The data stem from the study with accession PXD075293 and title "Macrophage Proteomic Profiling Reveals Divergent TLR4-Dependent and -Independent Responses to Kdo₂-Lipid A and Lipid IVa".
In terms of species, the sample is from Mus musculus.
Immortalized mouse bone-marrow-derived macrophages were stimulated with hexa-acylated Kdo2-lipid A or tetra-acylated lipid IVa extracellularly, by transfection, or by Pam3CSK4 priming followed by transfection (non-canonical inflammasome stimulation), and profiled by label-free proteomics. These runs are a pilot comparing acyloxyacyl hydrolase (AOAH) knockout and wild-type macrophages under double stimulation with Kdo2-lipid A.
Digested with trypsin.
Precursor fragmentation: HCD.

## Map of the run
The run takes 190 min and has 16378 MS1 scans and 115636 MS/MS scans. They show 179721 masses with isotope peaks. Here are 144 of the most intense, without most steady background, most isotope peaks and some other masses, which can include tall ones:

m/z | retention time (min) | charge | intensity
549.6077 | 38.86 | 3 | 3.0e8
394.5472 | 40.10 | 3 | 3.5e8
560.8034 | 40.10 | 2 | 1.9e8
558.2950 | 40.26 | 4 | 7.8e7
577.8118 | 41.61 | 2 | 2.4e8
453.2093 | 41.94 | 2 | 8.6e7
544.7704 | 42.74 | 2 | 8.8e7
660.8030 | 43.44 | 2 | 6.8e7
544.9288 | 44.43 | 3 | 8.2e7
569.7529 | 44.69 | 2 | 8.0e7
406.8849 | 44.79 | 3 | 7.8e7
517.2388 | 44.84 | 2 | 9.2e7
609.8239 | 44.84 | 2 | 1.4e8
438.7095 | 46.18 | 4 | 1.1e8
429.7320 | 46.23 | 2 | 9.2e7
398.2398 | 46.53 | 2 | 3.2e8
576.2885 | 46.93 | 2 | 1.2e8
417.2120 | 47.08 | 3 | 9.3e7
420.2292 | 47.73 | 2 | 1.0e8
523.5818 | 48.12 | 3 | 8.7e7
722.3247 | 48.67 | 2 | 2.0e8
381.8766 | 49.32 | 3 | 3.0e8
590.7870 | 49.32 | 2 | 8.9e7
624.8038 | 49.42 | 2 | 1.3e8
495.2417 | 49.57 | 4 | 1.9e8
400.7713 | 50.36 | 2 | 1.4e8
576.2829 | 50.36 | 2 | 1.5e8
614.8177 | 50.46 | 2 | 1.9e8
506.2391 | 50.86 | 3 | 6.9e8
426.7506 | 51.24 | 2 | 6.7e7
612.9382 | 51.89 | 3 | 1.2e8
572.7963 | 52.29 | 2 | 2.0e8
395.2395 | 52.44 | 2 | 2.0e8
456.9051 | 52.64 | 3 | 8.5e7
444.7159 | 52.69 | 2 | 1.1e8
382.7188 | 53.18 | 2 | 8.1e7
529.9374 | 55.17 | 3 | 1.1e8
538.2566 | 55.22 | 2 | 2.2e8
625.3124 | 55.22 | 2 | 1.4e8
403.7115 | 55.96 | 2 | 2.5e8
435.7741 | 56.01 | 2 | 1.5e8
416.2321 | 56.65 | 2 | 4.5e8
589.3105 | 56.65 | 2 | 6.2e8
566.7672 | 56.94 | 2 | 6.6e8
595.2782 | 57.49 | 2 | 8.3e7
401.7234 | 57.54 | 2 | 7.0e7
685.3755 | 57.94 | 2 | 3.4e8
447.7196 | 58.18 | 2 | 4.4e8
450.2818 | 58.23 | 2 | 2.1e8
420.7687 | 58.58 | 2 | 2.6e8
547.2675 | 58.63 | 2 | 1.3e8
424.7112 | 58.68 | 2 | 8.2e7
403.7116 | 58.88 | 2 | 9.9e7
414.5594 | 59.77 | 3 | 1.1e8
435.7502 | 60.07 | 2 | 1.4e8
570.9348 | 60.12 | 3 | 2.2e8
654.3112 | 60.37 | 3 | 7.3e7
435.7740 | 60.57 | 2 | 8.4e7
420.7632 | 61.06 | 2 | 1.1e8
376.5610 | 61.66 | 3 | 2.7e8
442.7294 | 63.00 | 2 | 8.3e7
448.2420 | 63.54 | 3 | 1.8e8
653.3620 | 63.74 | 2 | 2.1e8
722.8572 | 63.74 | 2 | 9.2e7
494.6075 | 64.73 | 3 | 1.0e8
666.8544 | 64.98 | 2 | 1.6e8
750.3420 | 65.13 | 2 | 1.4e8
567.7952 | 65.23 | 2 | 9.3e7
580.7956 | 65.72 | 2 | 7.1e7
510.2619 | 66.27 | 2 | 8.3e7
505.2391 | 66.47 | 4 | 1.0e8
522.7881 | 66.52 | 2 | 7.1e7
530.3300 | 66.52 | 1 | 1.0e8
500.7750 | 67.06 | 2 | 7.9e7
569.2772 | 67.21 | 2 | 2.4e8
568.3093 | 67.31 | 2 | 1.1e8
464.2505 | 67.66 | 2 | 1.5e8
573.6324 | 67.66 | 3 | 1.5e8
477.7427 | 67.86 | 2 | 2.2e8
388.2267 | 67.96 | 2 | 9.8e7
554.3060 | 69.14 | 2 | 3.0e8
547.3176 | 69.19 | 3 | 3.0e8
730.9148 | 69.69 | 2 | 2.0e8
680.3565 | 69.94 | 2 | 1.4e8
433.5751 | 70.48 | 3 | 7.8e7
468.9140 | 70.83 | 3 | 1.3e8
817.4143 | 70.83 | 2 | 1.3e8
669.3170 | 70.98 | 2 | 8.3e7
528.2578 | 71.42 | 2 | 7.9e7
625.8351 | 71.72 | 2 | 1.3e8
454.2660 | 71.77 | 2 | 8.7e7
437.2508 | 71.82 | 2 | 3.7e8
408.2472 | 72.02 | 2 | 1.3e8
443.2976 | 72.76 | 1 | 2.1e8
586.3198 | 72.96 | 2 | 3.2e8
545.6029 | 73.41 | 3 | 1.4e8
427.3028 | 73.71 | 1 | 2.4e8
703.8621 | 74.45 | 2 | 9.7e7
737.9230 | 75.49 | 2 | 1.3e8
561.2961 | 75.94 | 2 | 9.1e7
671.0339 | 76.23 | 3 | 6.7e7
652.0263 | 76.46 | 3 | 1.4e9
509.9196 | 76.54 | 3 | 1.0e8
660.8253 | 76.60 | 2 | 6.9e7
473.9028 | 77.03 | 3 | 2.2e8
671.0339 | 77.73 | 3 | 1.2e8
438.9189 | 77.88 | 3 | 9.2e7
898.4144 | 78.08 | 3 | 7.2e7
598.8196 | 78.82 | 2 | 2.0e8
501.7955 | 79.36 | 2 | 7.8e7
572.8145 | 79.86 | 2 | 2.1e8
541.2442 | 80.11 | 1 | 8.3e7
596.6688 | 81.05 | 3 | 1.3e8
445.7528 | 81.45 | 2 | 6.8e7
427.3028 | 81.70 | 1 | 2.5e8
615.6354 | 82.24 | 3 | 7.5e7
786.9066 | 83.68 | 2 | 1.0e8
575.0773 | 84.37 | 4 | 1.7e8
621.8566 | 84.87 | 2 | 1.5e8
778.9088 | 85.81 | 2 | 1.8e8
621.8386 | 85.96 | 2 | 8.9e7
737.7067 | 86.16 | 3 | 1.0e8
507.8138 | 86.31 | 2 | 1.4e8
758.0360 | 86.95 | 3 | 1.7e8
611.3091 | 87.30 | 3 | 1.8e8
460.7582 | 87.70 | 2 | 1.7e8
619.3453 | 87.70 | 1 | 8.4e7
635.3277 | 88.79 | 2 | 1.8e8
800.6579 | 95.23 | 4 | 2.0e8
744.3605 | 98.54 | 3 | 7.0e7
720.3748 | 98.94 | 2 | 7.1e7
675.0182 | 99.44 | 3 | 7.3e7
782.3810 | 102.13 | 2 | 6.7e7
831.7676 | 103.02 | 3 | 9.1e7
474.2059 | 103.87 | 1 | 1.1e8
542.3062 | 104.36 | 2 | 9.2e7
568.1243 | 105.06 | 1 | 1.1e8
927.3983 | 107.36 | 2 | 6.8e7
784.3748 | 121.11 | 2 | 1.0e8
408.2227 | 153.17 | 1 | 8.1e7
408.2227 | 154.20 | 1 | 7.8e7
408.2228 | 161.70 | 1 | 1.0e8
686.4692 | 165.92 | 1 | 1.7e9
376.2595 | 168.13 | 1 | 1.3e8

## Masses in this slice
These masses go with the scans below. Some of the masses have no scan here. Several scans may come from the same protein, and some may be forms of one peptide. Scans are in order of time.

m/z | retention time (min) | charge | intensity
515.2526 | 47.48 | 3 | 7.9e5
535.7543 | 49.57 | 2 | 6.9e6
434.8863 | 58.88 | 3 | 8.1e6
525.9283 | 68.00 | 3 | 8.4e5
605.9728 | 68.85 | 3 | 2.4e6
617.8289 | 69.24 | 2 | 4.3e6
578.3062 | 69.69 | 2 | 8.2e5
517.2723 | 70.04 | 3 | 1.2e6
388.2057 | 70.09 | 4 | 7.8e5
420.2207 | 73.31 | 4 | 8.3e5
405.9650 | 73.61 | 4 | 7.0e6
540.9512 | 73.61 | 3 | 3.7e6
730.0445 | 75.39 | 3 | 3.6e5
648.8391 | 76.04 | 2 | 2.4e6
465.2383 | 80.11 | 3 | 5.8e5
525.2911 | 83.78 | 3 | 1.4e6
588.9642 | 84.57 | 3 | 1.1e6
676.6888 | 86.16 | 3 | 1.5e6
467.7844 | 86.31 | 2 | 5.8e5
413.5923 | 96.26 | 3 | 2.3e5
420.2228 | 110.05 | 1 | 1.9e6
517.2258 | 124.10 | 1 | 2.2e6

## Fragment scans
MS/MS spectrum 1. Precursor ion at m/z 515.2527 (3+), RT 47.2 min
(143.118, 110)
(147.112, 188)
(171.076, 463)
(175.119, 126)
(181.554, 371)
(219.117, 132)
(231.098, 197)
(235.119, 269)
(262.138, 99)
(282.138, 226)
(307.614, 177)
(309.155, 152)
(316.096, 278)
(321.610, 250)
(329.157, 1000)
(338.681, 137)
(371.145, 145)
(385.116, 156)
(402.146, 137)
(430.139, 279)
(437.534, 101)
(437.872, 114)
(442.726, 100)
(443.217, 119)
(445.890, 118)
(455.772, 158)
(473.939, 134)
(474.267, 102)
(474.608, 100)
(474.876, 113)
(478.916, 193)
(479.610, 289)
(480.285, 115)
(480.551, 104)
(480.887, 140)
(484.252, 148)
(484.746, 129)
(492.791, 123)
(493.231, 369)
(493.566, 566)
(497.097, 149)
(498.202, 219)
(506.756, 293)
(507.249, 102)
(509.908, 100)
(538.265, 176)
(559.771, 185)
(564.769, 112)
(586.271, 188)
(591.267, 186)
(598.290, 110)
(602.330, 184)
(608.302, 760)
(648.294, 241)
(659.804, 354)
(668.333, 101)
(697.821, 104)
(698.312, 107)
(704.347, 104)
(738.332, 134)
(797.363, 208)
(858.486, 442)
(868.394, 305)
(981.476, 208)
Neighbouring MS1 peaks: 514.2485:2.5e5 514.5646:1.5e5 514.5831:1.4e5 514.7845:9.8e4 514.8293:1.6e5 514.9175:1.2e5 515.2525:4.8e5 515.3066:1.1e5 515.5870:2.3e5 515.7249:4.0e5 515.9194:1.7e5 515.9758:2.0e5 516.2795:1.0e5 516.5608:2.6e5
Fragment annotation:
329.157 → b2
608.302 → y10^2
868.394 → y7
282.138 → b4^2
981.476 → y8
797.363 → y6
559.771 → y9^2
538.265 → y4
338.681 → b5^2
175.119 → y1
ID: RD[Carbamidomethyl]PHLAC[Carbamidomethyl]VAYER - low or [Carbamidomethyl]-RDPHLAC[Carbamidomethyl]VAYER - very low
Localization is not certain.
Source protein: Clathrin heavy chain 1 (Cltc, Q68FD5), if the peptide is right

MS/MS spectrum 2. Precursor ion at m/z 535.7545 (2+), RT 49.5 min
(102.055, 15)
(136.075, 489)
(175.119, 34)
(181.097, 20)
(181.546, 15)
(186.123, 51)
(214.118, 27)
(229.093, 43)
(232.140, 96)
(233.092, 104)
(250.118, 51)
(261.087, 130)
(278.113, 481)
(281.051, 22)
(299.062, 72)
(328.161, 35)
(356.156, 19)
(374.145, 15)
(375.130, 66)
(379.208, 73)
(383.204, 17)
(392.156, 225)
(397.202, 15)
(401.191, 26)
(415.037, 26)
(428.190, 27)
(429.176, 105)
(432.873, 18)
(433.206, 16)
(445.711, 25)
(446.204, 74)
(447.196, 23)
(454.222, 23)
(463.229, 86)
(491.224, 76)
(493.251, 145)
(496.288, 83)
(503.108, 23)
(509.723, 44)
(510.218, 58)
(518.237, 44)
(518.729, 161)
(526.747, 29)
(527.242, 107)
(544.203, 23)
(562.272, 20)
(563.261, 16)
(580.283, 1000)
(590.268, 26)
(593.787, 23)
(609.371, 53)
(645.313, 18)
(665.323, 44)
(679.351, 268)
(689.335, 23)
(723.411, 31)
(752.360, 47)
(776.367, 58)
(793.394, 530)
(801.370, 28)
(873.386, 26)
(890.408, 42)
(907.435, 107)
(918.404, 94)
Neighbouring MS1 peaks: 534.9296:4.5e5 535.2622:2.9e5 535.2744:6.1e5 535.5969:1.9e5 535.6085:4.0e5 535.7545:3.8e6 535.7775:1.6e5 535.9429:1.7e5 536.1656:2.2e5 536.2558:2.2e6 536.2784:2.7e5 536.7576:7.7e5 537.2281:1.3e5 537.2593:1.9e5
Fragment annotation:
580.283 → y5
793.394 → y7
136.075 → Imm-Y
278.113 → b2
679.351 → y6
392.156 → b3
493.251 → y4
261.087 → b2-17
907.435 → y8
527.242 → precursor-17^2
232.140 → y2
463.229 → a4
491.224 → b4
379.208 → y3
375.130 → b3-17
776.367 → y7-17
186.123 → int. NV-28
250.118 → a2
229.093 → int. NN
890.408 → y8-17
328.161 → int. NNV
175.119 → y1
526.747 → precursor-18^2
214.118 → int. NV
445.711 → y8-17^2
454.222 → y8^2
562.272 → y5-18
563.261 → y5-17
374.145 → b3-18
397.202 → y7^2
ID: YNNVSNFGR - high
Source protein: Clathrin heavy chain 1 (Cltc, Q68FD5)

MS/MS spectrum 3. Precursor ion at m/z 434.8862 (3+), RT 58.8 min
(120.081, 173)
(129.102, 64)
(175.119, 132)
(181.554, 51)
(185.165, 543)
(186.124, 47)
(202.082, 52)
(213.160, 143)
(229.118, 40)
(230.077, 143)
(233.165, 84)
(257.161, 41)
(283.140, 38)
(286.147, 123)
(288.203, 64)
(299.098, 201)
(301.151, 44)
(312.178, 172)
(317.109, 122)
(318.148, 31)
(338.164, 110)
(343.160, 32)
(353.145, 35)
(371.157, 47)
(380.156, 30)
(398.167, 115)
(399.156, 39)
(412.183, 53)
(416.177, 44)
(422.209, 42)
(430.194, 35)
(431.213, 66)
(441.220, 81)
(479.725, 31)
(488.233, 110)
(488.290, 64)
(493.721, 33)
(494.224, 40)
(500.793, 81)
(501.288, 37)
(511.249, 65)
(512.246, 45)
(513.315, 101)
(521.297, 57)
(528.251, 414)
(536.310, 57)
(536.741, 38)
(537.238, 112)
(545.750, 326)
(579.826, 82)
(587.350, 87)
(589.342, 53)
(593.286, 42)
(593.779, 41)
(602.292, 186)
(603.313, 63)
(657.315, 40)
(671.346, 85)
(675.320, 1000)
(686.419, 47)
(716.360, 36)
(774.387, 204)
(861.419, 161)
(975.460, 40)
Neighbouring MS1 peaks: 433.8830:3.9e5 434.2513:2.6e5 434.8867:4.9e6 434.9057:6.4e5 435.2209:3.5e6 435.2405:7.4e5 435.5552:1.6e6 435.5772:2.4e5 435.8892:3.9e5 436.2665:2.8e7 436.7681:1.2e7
Fragment annotation:
675.320 → y5
185.165 → a2
528.251 → y4
545.750 → y9^2
774.387 → y6
299.098 → int. DNS-18
602.292 → y10^2
120.081 → Imm-F
312.178 → y2
861.419 → y7
213.160 → b2
230.077 → int. DN
175.119 → y1
317.109 → int. DNS
537.238 → y9-17^2
338.164 → y5^2
488.233 → y8^2
441.220 → y3
431.213 → y7^2
511.249 → b5-18
202.082 → int. NS
301.151 → int. NSV
416.177 → int. DNSV
593.286 → y10-18^2
422.209 → y7-18^2
593.779 → y10-17^2
229.118 → int. LD
657.315 → y5-18
975.460 → y8
536.741 → y9-18^2
283.140 → int. NSV-18
430.194 → int. LDNS
343.160 → int. LDN
479.725 → y8-17^2
ID: VLDNSVFSEHR - high
Source protein: Clathrin heavy chain 1 (Cltc, Q68FD5)

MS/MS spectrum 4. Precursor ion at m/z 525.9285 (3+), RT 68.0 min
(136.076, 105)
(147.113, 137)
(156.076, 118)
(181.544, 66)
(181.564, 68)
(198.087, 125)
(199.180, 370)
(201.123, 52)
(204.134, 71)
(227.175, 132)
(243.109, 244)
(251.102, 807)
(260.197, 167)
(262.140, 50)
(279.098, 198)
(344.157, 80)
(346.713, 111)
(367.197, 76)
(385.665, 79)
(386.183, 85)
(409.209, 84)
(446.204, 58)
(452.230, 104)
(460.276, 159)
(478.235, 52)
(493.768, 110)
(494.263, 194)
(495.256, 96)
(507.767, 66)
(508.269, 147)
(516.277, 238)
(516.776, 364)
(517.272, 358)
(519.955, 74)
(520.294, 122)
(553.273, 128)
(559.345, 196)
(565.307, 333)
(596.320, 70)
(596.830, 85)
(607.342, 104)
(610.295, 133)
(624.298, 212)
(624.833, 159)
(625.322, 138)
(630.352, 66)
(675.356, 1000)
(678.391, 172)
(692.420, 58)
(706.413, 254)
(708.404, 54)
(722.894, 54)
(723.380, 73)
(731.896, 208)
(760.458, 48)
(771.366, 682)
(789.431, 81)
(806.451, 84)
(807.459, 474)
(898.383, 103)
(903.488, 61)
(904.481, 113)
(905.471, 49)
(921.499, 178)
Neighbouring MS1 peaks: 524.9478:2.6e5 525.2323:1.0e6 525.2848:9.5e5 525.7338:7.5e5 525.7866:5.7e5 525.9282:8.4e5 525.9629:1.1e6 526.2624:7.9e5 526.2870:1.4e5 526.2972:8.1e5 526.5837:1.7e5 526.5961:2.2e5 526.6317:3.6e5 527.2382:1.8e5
Fragment annotation:
565.307 → y4
678.391 → y5
610.295 → b6
553.273 → b5
136.076 → Imm-Y
452.230 → y3
898.383 → b8
806.451 → y6
789.431 → y6-17
385.665 → b7^2
ID: H[Carbamidomethyl]SSLAGC[Carbamidomethyl]QIINYR - very low or [Carbamidomethyl]-HSSLAGC[Carbamidomethyl]QIINYR - very low
Localization is not certain.
Source protein: Clathrin heavy chain 1 (Cltc, Q68FD5), if the peptide is right

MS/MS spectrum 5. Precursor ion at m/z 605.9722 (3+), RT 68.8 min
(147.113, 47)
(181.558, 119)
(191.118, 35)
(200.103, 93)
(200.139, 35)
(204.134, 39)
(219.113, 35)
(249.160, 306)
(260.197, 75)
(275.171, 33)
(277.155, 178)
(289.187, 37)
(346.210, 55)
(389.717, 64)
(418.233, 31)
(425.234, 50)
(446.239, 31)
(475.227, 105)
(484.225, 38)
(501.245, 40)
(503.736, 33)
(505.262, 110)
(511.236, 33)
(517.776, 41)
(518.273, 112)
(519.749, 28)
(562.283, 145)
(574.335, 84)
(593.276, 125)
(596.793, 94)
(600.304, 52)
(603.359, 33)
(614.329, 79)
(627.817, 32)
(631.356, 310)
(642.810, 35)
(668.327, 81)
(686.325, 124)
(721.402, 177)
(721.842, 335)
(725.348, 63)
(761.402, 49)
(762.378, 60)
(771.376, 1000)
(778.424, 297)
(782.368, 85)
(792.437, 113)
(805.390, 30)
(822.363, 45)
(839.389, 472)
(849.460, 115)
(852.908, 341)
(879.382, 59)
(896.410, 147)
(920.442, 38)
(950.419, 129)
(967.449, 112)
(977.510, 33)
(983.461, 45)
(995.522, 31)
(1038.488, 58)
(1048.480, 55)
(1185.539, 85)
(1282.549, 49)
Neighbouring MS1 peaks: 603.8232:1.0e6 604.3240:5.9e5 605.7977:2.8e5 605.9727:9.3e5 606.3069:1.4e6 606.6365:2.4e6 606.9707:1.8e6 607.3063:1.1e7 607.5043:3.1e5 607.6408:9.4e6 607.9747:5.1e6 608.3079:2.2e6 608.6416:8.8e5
Fragment annotation:
839.389 → y8
631.356 → b5
778.424 → b6
950.419 → y9-17
593.276 → y11^2
849.460 → b7
967.449 → y9
518.273 → b4
505.262 → y5
475.227 → y9-18^2
200.103 → int. AQ
1185.539 → y11
782.368 → y7
668.327 → y6
614.329 → b5-17
389.717 → b6^2
1038.488 → y10
600.304 → precursor-17^3
425.234 → b7^2
761.402 → b6-17
147.113 → y1
822.363 → y8-17
517.776 → b9^2
501.245 → b4-17
484.225 → y9^2
289.187 → y3
219.113 → int. FA
191.118 → int. FA-28
200.139 → y2-18
511.236 → y10-17^2
603.359 → a5
977.510 → b8
418.233 → y4
446.239 → int. FNAL
519.749 → y10^2
ID: [Carbamidomethyl]-KFNALFAQGNYSEAAK - low or K[Carbamidomethyl]FNALFAQGNYSEAAK - very low
Localization is not certain.
Source protein: Clathrin heavy chain 1 (Cltc, Q68FD5), if the peptide is right

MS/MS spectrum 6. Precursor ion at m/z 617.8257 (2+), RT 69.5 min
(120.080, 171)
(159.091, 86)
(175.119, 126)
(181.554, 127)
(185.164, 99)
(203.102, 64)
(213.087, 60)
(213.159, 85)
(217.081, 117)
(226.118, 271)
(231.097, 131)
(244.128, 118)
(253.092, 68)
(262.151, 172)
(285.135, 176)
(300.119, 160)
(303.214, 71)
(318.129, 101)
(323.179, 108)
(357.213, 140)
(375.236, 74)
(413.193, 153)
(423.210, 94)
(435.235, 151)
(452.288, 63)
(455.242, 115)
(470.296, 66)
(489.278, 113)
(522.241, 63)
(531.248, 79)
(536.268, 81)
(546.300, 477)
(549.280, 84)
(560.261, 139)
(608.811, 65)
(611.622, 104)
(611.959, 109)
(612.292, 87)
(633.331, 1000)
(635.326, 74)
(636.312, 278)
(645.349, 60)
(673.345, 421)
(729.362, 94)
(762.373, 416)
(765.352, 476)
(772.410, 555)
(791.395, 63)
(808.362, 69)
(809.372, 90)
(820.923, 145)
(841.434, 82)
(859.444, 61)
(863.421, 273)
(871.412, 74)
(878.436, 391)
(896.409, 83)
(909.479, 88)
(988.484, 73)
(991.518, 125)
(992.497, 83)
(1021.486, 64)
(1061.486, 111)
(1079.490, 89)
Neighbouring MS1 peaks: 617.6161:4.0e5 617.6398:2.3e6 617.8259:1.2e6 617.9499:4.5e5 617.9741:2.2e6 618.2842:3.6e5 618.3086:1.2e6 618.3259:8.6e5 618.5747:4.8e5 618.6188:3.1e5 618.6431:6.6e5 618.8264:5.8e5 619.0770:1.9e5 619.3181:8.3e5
Fragment annotation:
765.352 → y6
878.436 → y7
636.312 → y5
226.118 → b3-18
435.235 → y3
357.213 → b4
175.119 → y1
991.518 → y8
244.128 → b3
549.280 → y4
470.296 → b5
452.288 → b5-18
ID: GSVLLESNPYR - high
Source protein: Clathrin heavy chain 1 (Cltc, Q68FD5)

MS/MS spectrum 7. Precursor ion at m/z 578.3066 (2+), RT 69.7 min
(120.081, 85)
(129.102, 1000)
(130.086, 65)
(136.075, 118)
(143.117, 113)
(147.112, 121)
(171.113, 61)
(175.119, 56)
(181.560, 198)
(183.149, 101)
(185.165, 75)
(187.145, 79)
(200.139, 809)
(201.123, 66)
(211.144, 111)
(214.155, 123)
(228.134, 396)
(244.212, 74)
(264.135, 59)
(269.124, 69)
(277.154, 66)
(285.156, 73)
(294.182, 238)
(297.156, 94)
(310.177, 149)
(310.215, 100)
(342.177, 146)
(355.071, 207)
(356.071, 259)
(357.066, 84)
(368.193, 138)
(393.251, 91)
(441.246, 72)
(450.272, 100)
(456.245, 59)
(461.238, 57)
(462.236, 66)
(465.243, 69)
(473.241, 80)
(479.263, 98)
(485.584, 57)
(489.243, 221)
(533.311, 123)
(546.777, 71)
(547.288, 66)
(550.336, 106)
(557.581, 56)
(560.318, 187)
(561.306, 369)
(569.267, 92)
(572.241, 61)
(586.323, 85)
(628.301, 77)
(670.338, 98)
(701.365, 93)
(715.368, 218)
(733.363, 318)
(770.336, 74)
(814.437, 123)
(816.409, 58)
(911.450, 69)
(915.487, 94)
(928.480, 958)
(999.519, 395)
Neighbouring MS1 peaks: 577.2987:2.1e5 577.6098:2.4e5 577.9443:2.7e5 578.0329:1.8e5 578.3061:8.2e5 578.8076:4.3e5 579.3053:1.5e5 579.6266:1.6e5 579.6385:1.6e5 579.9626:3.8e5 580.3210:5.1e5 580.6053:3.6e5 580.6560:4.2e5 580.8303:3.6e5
Fragment annotation:
129.102 → a1
928.480 → y7
200.139 → a2
228.134 → b2
999.519 → y8
715.368 → y5
310.177 → y2
342.177 → b3
814.437 → y6
147.112 → y1
136.075 → Imm-Y
586.323 → y4
473.241 → y3
285.156 → y4-17^2
441.246 → b4
911.450 → y7-17
277.154 → int. LY
130.086 → y1-17
456.245 → int. NVEL
ID: [Carbamidomethyl]-VANVELYYK - medium
Source protein: Clathrin heavy chain 1 (Cltc, Q68FD5), if the peptide is right

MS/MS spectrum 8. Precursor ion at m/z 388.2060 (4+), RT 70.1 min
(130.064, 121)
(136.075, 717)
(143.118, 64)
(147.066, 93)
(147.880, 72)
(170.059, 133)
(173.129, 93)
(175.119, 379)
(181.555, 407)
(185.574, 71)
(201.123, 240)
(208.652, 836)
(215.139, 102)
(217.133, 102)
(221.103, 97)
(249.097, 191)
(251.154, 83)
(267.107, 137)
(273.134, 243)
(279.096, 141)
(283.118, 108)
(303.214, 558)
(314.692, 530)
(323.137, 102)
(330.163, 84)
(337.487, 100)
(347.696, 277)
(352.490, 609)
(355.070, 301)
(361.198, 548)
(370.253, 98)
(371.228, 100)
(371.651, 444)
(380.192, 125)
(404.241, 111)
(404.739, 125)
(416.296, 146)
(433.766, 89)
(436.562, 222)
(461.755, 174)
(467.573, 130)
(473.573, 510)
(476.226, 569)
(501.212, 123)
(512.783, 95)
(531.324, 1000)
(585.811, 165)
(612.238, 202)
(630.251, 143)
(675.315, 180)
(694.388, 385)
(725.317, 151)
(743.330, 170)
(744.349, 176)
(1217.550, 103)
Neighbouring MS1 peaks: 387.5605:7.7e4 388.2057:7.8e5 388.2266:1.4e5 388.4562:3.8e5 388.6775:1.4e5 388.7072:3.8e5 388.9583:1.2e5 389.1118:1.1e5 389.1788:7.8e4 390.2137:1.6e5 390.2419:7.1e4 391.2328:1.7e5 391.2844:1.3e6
Fragment annotation:
531.324 → y4
208.652 → y3^2
136.075 → Imm-Y
303.214 → y2
694.388 → y5
175.119 → y1
347.696 → y5^2
436.562 → y10^3
249.097 → int. EH-18
461.755 → y7^2
743.330 → b6
585.811 → y9^2
416.296 → y3
279.096 → int. YD
267.107 → int. EH
380.192 → b3
501.212 → int. HFTD
404.241 → y6^2
215.139 → a2
ID: LEHFTDLYDIKR - high
Source protein: Clathrin heavy chain 1 (Cltc, Q68FD5)

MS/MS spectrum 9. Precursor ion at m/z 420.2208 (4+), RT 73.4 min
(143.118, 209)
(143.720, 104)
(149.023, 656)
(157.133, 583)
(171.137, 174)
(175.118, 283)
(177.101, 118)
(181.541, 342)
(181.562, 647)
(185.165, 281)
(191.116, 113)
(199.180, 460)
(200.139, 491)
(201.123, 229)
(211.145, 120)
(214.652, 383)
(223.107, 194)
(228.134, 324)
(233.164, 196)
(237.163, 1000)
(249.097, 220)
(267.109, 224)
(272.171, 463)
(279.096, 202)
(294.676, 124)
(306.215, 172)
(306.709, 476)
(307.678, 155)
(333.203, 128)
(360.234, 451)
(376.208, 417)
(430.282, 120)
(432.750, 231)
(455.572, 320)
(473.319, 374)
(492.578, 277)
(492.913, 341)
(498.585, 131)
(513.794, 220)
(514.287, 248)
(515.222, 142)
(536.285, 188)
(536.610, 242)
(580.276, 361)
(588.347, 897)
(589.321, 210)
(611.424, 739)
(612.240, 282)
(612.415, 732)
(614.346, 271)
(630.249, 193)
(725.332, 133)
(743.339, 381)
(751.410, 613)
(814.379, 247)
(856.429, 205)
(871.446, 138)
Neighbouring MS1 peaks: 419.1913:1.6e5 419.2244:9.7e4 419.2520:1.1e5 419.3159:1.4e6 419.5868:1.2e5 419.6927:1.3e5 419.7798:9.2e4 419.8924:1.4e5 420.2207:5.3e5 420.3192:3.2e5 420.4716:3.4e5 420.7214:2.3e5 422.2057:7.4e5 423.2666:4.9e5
Fragment annotation:
237.163 → y3^2
588.347 → y4
751.410 → y5
157.133 → a2
360.234 → y2
376.208 → y5^2
473.319 → y3
455.572 → y10^3
175.118 → y1
814.379 → b7
432.750 → y6^2
536.285 → y12^3
515.222 → int. EHFT
498.585 → y11^3
294.676 → y4^2
ID: ALEHFTDLYDIK[Carbamidomethyl]R - fairly high
Source protein: Clathrin heavy chain 1 (Cltc, Q68FD5)

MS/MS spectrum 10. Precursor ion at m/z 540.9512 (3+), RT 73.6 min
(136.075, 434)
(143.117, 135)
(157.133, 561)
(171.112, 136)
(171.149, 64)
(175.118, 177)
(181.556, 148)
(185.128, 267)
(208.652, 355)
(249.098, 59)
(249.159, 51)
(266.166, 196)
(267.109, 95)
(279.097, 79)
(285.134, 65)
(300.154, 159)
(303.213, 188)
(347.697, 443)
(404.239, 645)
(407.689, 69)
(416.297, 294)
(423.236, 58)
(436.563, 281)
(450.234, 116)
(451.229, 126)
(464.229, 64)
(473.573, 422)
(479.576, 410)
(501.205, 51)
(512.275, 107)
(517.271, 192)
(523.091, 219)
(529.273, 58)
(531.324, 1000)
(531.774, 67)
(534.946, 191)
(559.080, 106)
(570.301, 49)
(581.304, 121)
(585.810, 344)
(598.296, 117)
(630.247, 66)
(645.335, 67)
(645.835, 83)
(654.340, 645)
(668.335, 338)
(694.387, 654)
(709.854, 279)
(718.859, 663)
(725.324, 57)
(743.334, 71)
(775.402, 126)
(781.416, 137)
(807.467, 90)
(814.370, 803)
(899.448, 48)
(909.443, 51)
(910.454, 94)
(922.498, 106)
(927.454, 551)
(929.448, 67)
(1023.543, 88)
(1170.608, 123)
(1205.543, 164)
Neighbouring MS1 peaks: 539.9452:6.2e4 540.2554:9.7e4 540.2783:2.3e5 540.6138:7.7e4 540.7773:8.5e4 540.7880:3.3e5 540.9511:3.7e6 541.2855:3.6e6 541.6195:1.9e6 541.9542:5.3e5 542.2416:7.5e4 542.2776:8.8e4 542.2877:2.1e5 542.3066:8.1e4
Relative to scan 9, the neutral mass is about 57.02 Da lighter. Recurring here: that scan's b7 and y1. Moved by the same mass, divided by the ion's charge: scan 9's y2 to 303.213, y3 to 416.297, y3^2 to 208.652, y4 to 531.324, y4^2 to 266.166.
Fragment annotation:
531.324 → y4
814.370 → b7
718.859 → y11^2
694.387 → y5
404.239 → y6^2
654.340 → y10^2
157.133 → a2
927.454 → b8
347.697 → y5^2
136.075 → Imm-Y
479.576 → y11^3
208.652 → y3^2
585.810 → y9^2
416.297 → y3
436.563 → y10^3
709.854 → y11-18^2
185.128 → b2
266.166 → y4^2
517.271 → y12^3
534.946 → precursor-18^3
303.213 → y2
175.118 → y1
1205.543 → b10
451.229 → b4
775.402 → y12^2
1170.608 → y9
598.296 → b5
512.275 → y8^2
922.498 → y7
267.109 → int. EH
807.467 → y6
1023.543 → y8
645.835 → y10-18^2+i
279.097 → int. YD
407.689 → b7^2
645.335 → y10-18^2
285.134 → int. HF
464.229 → b8^2
249.098 → int. EH-18
909.443 → b8-18
501.205 → int. HFTD
570.301 → a5
ID: ALEHFTDLYDIKR - high
Source protein: Clathrin heavy chain 1 (Cltc, Q68FD5)
Looks chimeric with: GLEISGTFTR, 2+, precursor 540.79. Ions: b2 171.112, b3 300.154, y3 423.236, y5 581.304, y6 668.335, y7 781.416

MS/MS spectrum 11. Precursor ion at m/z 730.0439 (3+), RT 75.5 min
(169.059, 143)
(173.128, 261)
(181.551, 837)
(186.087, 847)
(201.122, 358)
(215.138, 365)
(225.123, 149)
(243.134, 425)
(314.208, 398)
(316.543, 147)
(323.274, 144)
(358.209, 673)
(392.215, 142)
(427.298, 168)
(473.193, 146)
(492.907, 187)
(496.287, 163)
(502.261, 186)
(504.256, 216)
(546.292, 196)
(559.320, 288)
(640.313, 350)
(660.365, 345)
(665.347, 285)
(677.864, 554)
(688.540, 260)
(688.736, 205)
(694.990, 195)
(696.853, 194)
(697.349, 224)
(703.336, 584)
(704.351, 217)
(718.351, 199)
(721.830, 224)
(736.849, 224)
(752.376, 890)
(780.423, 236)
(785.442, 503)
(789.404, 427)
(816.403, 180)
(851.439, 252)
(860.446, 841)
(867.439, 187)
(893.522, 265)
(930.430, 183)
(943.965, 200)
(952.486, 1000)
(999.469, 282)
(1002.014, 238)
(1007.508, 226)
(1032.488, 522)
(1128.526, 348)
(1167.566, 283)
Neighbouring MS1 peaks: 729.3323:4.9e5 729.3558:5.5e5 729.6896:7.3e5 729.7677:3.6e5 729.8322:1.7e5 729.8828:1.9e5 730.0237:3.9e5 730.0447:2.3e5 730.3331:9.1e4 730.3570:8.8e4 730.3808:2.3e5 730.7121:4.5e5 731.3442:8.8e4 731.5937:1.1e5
Fragment annotation:
952.486 → y16^2
186.087 → b2
860.446 → y8
789.404 → y7
660.365 → y6
559.320 → y5
1167.566 → y10
893.522 → b8
1002.014 → y17^2
780.423 → b7
1007.508 → y9
504.256 → y9^2
943.965 → y16-17^2
496.287 → int. VPNK[Carbamidomethyl]
169.059 → b2-17
ID: ANVPNK[Carbamidomethyl]VIQC[Carbamidomethyl]FAETGQVQK - medium
Source protein: Clathrin heavy chain 1 (Cltc, Q68FD5), if the peptide is right

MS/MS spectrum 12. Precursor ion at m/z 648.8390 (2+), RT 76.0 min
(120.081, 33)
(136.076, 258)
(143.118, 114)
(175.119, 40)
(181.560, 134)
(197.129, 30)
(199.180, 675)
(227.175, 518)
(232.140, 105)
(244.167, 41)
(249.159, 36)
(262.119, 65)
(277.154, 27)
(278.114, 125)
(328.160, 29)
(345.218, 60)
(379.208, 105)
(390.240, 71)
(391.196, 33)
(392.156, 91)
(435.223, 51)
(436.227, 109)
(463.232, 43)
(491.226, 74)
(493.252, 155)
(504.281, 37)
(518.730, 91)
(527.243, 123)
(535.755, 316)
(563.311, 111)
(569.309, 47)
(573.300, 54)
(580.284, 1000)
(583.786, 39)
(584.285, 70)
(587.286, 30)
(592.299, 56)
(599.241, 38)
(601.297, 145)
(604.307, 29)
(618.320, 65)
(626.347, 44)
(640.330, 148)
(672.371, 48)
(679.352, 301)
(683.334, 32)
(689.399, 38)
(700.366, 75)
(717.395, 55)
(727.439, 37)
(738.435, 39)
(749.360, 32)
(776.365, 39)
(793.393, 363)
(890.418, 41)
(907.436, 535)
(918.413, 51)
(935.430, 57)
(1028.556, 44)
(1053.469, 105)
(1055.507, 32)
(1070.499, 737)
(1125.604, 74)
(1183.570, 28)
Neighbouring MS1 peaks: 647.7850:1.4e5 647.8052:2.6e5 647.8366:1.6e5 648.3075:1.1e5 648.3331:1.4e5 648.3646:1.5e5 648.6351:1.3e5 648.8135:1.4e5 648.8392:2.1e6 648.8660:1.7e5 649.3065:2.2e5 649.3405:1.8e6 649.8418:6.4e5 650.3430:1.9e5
Compared with scan 2, the neutral mass is about 226.17 Da heavier. The peaks in common include scan 2's y1, y2, y3, y4, y5, y6, y7 and y8. Shifted by that mass: that scan's b2 to 504.281 (b4 here), b3 to 618.320 (b5 here), b4 to 717.395 (b6 here).
Fragment annotation:
580.284 → y5
1070.499 → y9
199.180 → a2
907.436 → y8
227.175 → b2
793.393 → y7
535.755 → y9^2
679.352 → y6
136.076 → Imm-Y
493.252 → y4
640.330 → precursor-17^2
601.297 → b5-17
278.114 → int. YN
527.243 → y9-17^2
379.208 → y3
1053.469 → y9-17
232.140 → y2
392.156 → int. YNN
700.366 → b6-17
491.226 → int. YNNV
390.240 → b3
618.320 → b5
262.119 → int. NF
592.299 → y10^2
717.395 → b6
890.418 → y8-17
175.119 → y1
583.786 → y10-17^2
776.365 → y7-17
689.399 → a6
504.281 → b4
249.159 → int. LY-28
120.081 → Imm-F
391.196 → int. LYN
328.160 → int. NNV
277.154 → int. LY
ID: LLYNNVSNFGR - high
Source protein: Clathrin heavy chain 1 (Cltc, Q68FD5)

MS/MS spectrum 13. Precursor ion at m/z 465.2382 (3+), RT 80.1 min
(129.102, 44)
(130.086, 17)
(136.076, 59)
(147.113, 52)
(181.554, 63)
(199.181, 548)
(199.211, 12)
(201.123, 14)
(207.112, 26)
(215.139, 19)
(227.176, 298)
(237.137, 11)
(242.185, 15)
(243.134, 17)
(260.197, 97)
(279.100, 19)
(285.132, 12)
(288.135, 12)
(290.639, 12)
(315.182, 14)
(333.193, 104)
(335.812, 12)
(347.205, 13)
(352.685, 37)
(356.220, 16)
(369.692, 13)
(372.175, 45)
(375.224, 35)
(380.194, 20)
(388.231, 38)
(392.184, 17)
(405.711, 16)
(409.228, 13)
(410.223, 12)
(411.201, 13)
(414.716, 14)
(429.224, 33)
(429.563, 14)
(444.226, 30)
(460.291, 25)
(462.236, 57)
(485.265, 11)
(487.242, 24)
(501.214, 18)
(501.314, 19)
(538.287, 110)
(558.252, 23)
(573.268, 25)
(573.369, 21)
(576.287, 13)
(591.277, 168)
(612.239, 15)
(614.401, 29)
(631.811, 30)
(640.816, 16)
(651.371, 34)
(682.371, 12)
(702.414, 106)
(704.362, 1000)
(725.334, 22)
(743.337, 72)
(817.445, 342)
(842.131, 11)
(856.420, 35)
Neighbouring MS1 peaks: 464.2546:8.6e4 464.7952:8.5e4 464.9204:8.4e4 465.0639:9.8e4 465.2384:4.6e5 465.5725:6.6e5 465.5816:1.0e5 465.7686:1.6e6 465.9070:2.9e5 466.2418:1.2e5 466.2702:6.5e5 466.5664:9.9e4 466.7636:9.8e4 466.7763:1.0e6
Compared with scan 8, this peptide measures about 156.10 Da lighter. Shared peaks include that scan's b3 and b6. Shifted by that mass: that scan's y2 to 147.113 (y1 here), y3 to 260.197 (y2 here), y4 to 375.224 (y3 here), y5 to 538.287 (y4 here).
Fragment annotation:
538.287 → y4
260.197 → y2
743.337 → b6
136.076 → Imm-Y
147.113 → y1
372.175 → b6^2
129.102 → y1-18
856.420 → b7
375.224 → y3
651.371 → y5
631.811 → y10-18^2
380.194 → b3
215.139 → a2
243.134 → b2
130.086 → y1-17
640.816 → y10^2
242.185 → y2-18
576.287 → y9^2
ID: LEHFTDLYDIK - high
Source protein: Clathrin heavy chain 1 (Cltc, Q68FD5)

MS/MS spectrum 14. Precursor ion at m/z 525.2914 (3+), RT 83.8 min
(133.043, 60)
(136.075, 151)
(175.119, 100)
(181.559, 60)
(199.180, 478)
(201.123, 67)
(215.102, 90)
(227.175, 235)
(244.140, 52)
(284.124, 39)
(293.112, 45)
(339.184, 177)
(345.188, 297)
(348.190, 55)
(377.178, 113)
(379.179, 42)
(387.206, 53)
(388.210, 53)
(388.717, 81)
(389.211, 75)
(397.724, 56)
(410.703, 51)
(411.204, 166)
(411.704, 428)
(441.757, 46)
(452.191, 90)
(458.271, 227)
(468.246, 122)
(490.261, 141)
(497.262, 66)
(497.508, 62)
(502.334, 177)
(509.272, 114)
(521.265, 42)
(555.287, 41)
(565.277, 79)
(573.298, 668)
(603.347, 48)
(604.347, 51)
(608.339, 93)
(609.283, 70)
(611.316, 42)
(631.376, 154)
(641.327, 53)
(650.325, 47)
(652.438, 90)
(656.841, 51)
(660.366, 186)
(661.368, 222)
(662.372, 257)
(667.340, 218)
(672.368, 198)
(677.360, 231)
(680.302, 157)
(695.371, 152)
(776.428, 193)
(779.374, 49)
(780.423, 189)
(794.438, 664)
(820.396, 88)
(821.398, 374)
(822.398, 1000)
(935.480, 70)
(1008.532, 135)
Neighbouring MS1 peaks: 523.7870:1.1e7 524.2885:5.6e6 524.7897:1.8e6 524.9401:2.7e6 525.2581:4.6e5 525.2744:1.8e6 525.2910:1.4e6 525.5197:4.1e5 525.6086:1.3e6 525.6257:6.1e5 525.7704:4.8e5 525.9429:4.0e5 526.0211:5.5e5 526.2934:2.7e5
Fragment annotation:
794.438 → y6
667.340 → b7
776.428 → y6-18
780.423 → b8
502.334 → y4
631.376 → y5
136.075 → Imm-Y
175.119 → y1
388.717 → y6-18^2
389.211 → y6-17^2
397.724 → y6^2
348.190 → int. AIY
ID: DSKPAPAIYETLIR - fairly high
Source protein: 2'-5'-oligoadenylate synthase-like protein 2 (Oasl2, Q9Z2F2)
Looks chimeric with: LLC[Carbamidomethyl]GLLSDR, 2+, precursor 523.79. Ions: b2 227.175, y3 377.178, b3 387.206, y4 490.261, y5 603.347, y6 660.366, y7 820.396

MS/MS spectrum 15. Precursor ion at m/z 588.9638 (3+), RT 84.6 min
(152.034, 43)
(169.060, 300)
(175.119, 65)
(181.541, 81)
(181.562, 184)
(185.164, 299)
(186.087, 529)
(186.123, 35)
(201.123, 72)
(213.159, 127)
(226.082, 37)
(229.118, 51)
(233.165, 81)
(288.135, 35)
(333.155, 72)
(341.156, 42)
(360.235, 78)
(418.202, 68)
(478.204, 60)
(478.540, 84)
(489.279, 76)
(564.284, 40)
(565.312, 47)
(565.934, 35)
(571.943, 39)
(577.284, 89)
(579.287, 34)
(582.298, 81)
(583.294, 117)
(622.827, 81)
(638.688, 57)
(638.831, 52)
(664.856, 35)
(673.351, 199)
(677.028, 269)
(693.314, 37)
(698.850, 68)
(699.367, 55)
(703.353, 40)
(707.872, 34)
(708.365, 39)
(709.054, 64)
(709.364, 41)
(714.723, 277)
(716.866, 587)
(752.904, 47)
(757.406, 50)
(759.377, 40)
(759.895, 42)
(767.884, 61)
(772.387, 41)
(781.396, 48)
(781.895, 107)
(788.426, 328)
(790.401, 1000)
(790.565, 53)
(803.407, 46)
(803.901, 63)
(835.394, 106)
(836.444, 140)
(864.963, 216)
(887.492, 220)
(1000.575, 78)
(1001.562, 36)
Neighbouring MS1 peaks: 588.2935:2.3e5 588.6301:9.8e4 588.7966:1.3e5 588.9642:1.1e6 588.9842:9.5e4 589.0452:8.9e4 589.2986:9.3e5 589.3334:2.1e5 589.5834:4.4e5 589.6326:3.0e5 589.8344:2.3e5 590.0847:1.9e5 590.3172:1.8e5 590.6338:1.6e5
Fragment annotation:
790.401 → y13^2
716.866 → y12^2
186.087 → b2
788.426 → y6
169.060 → b2-17
185.164 → int. LV-28
887.492 → y7
673.351 → y11^2
213.159 → int. LV
781.895 → y13-17^2
622.827 → y10^2
1000.575 → y8
360.235 → y2
489.279 → y3
333.155 → b3
201.123 → int. EV-28
175.119 → y1
229.118 → int. EV
781.396 → y13-18^2
565.312 → y9^2
ID: GQFSTDELVAEVEK[Carbamidomethyl]R - medium
Source protein: Clathrin heavy chain 1 (Cltc, Q68FD5), if the peptide is right

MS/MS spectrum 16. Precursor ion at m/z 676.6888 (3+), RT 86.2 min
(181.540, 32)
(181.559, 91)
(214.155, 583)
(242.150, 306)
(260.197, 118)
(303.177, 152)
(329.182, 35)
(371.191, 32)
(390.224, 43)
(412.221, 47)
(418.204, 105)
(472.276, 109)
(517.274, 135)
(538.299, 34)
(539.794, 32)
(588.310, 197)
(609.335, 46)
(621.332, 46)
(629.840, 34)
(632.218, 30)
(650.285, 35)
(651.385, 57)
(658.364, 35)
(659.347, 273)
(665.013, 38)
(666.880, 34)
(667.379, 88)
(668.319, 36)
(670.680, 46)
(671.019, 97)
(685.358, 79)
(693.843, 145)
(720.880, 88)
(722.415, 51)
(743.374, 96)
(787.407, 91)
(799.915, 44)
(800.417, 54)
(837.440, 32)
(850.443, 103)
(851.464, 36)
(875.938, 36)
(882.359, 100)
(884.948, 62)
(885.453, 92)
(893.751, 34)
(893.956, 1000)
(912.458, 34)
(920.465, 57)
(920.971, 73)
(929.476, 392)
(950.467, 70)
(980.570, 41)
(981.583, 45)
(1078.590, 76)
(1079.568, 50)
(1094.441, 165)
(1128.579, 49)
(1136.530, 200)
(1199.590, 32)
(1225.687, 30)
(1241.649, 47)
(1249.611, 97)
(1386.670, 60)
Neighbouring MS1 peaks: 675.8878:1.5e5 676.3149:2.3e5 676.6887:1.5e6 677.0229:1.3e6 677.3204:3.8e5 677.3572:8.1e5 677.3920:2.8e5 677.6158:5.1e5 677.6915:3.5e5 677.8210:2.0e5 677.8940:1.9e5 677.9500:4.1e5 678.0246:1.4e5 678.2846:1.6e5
Fragment annotation:
893.956 → y17^2
214.155 → a2
929.476 → y18^2
242.150 → b2
659.347 → y7
1136.530 → y11
588.310 → y6
303.177 → y3
693.843 → y13^2
517.274 → y5
418.204 → y4
850.443 → y16^2
671.019 → precursor-17^3
1249.611 → y12
743.374 → y14^2
885.453 → y17-17^2
787.407 → y8
720.880 → b13^2
685.358 → b12^2
1078.590 → b10
920.971 → y18-17^2
950.467 → y9
884.948 → y17-18^2
1386.670 → y13
920.465 → y18-18^2
800.417 → y15^2+i
412.221 → b4-18
1241.649 → b11
621.332 → b11^2
670.680 → precursor-18^3
799.915 → y15^2
390.224 → b7^2
329.182 → b3
539.794 → b10^2
ID: [Carbamidomethyl]-LASTLVHLGEYQAAVDGAR - low
Source protein: Clathrin heavy chain 1 (Cltc, Q68FD5), if the peptide is right

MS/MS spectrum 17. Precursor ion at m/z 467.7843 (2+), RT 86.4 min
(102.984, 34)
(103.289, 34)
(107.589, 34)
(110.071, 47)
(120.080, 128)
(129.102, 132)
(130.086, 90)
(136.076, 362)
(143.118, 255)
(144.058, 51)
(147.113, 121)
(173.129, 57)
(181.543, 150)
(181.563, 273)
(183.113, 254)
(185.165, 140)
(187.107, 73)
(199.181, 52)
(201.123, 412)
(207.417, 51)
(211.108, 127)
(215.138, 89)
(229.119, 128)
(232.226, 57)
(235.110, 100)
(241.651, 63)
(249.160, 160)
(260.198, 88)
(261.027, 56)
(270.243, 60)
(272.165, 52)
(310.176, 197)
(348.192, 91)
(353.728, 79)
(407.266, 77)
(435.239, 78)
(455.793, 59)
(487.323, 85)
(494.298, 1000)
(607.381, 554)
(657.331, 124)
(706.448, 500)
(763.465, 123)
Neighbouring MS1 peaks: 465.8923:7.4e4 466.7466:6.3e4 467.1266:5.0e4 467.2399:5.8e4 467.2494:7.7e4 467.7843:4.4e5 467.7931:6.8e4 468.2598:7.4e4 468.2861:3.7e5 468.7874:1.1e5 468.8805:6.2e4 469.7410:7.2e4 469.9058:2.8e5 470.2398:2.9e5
Fragment annotation:
494.298 → y4
607.381 → y5
706.448 → y6
201.123 → a2
310.176 → b3-18
129.102 → y1-18
229.119 → b2
120.080 → Imm-F
211.108 → b2-18
147.113 → y1
235.110 → int. SF
348.192 → int. ISF
130.086 → y1-17
260.198 → y2
353.728 → y6^2
407.266 → y3
ID: EVVISFIK - high
Source protein: 2'-5'-oligoadenylate synthase-like protein 2 (Oasl2, Q9Z2F2)

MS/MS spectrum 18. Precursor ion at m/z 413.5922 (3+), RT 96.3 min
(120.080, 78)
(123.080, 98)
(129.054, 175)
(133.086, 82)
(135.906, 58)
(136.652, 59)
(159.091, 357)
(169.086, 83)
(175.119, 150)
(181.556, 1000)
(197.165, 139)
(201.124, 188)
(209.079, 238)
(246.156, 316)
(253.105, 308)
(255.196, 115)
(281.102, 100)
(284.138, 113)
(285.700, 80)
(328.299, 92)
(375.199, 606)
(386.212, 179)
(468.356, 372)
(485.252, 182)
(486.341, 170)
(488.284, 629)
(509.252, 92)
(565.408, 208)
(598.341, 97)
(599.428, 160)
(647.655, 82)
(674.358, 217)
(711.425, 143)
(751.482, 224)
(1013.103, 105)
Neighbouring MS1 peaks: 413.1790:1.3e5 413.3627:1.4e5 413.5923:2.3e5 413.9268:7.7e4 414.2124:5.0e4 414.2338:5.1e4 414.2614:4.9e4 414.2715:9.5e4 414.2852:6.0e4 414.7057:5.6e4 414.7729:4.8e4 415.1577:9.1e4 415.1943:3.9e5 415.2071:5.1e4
Fragment annotation:
488.284 → y4
375.199 → y3
468.356 → b4
159.091 → Imm-W
246.156 → y2
751.482 → b6
674.358 → y5
565.408 → b5
386.212 → y6^2
175.119 → y1
284.138 → int. PW
ID: KLLLPWLEAR - high
Source protein: Clathrin heavy chain 1 (Cltc, Q68FD5)

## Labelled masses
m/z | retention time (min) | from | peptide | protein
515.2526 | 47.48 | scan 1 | RD[Carbamidomethyl]PHLAC[Carbamidomethyl]VAYER (only a guess) | Cltc, if the peptide is right
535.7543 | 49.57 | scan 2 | YNNVSNFGR | Cltc
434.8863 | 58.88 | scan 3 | VLDNSVFSEHR | Cltc
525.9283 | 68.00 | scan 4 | H[Carbamidomethyl]SSLAGC[Carbamidomethyl]QIINYR (only a guess) | Cltc, if the peptide is right
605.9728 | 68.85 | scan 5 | [Carbamidomethyl]-KFNALFAQGNYSEAAK (only a guess) | Cltc, if the peptide is right
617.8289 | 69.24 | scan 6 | GSVLLESNPYR | Cltc
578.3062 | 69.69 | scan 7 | [Carbamidomethyl]-VANVELYYK (uncertain) | Cltc, if the peptide is right
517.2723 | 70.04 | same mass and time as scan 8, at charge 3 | LEHFTDLYDIKR | Cltc
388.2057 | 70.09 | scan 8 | LEHFTDLYDIKR | Cltc
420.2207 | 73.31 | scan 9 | ALEHFTDLYDIK[Carbamidomethyl]R | Cltc
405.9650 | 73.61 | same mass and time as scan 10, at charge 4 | ALEHFTDLYDIKR | Cltc
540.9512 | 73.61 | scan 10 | ALEHFTDLYDIKR | Cltc
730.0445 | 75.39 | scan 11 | ANVPNK[Carbamidomethyl]VIQC[Carbamidomethyl]FAETGQVQK (uncertain) | Cltc, if the peptide is right
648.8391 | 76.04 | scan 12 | LLYNNVSNFGR | Cltc
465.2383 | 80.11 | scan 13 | LEHFTDLYDIK | Cltc
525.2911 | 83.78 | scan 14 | DSKPAPAIYETLIR | Oasl2
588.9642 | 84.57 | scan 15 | GQFSTDELVAEVEK[Carbamidomethyl]R (uncertain) | Cltc, if the peptide is right
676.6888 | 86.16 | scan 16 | [Carbamidomethyl]-LASTLVHLGEYQAAVDGAR (uncertain) | Cltc, if the peptide is right
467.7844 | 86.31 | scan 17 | EVVISFIK | Oasl2
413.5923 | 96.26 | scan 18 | KLLLPWLEAR | Cltc
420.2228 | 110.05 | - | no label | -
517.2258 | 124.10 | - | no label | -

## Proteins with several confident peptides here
- Scans 2, 3, 6, 8, 9, 10, 12, 13 and 18: 8 peptides of Clathrin heavy chain 1 (Cltc, Q68FD5). These scans cover residues 626-638, 856-865, 957-967, 1012-1022 and 1216-1226 of its 1675 residues. Scans 1, 4, 5, 7, 11, 15 and 16 may belong here too.
- Scans 14 and 17: 2 peptides of 2'-5'-oligoadenylate synthase-like protein 2 (Oasl2, Q9Z2F2). These scans cover residues 102-109 and 168-181 of its 508 residues.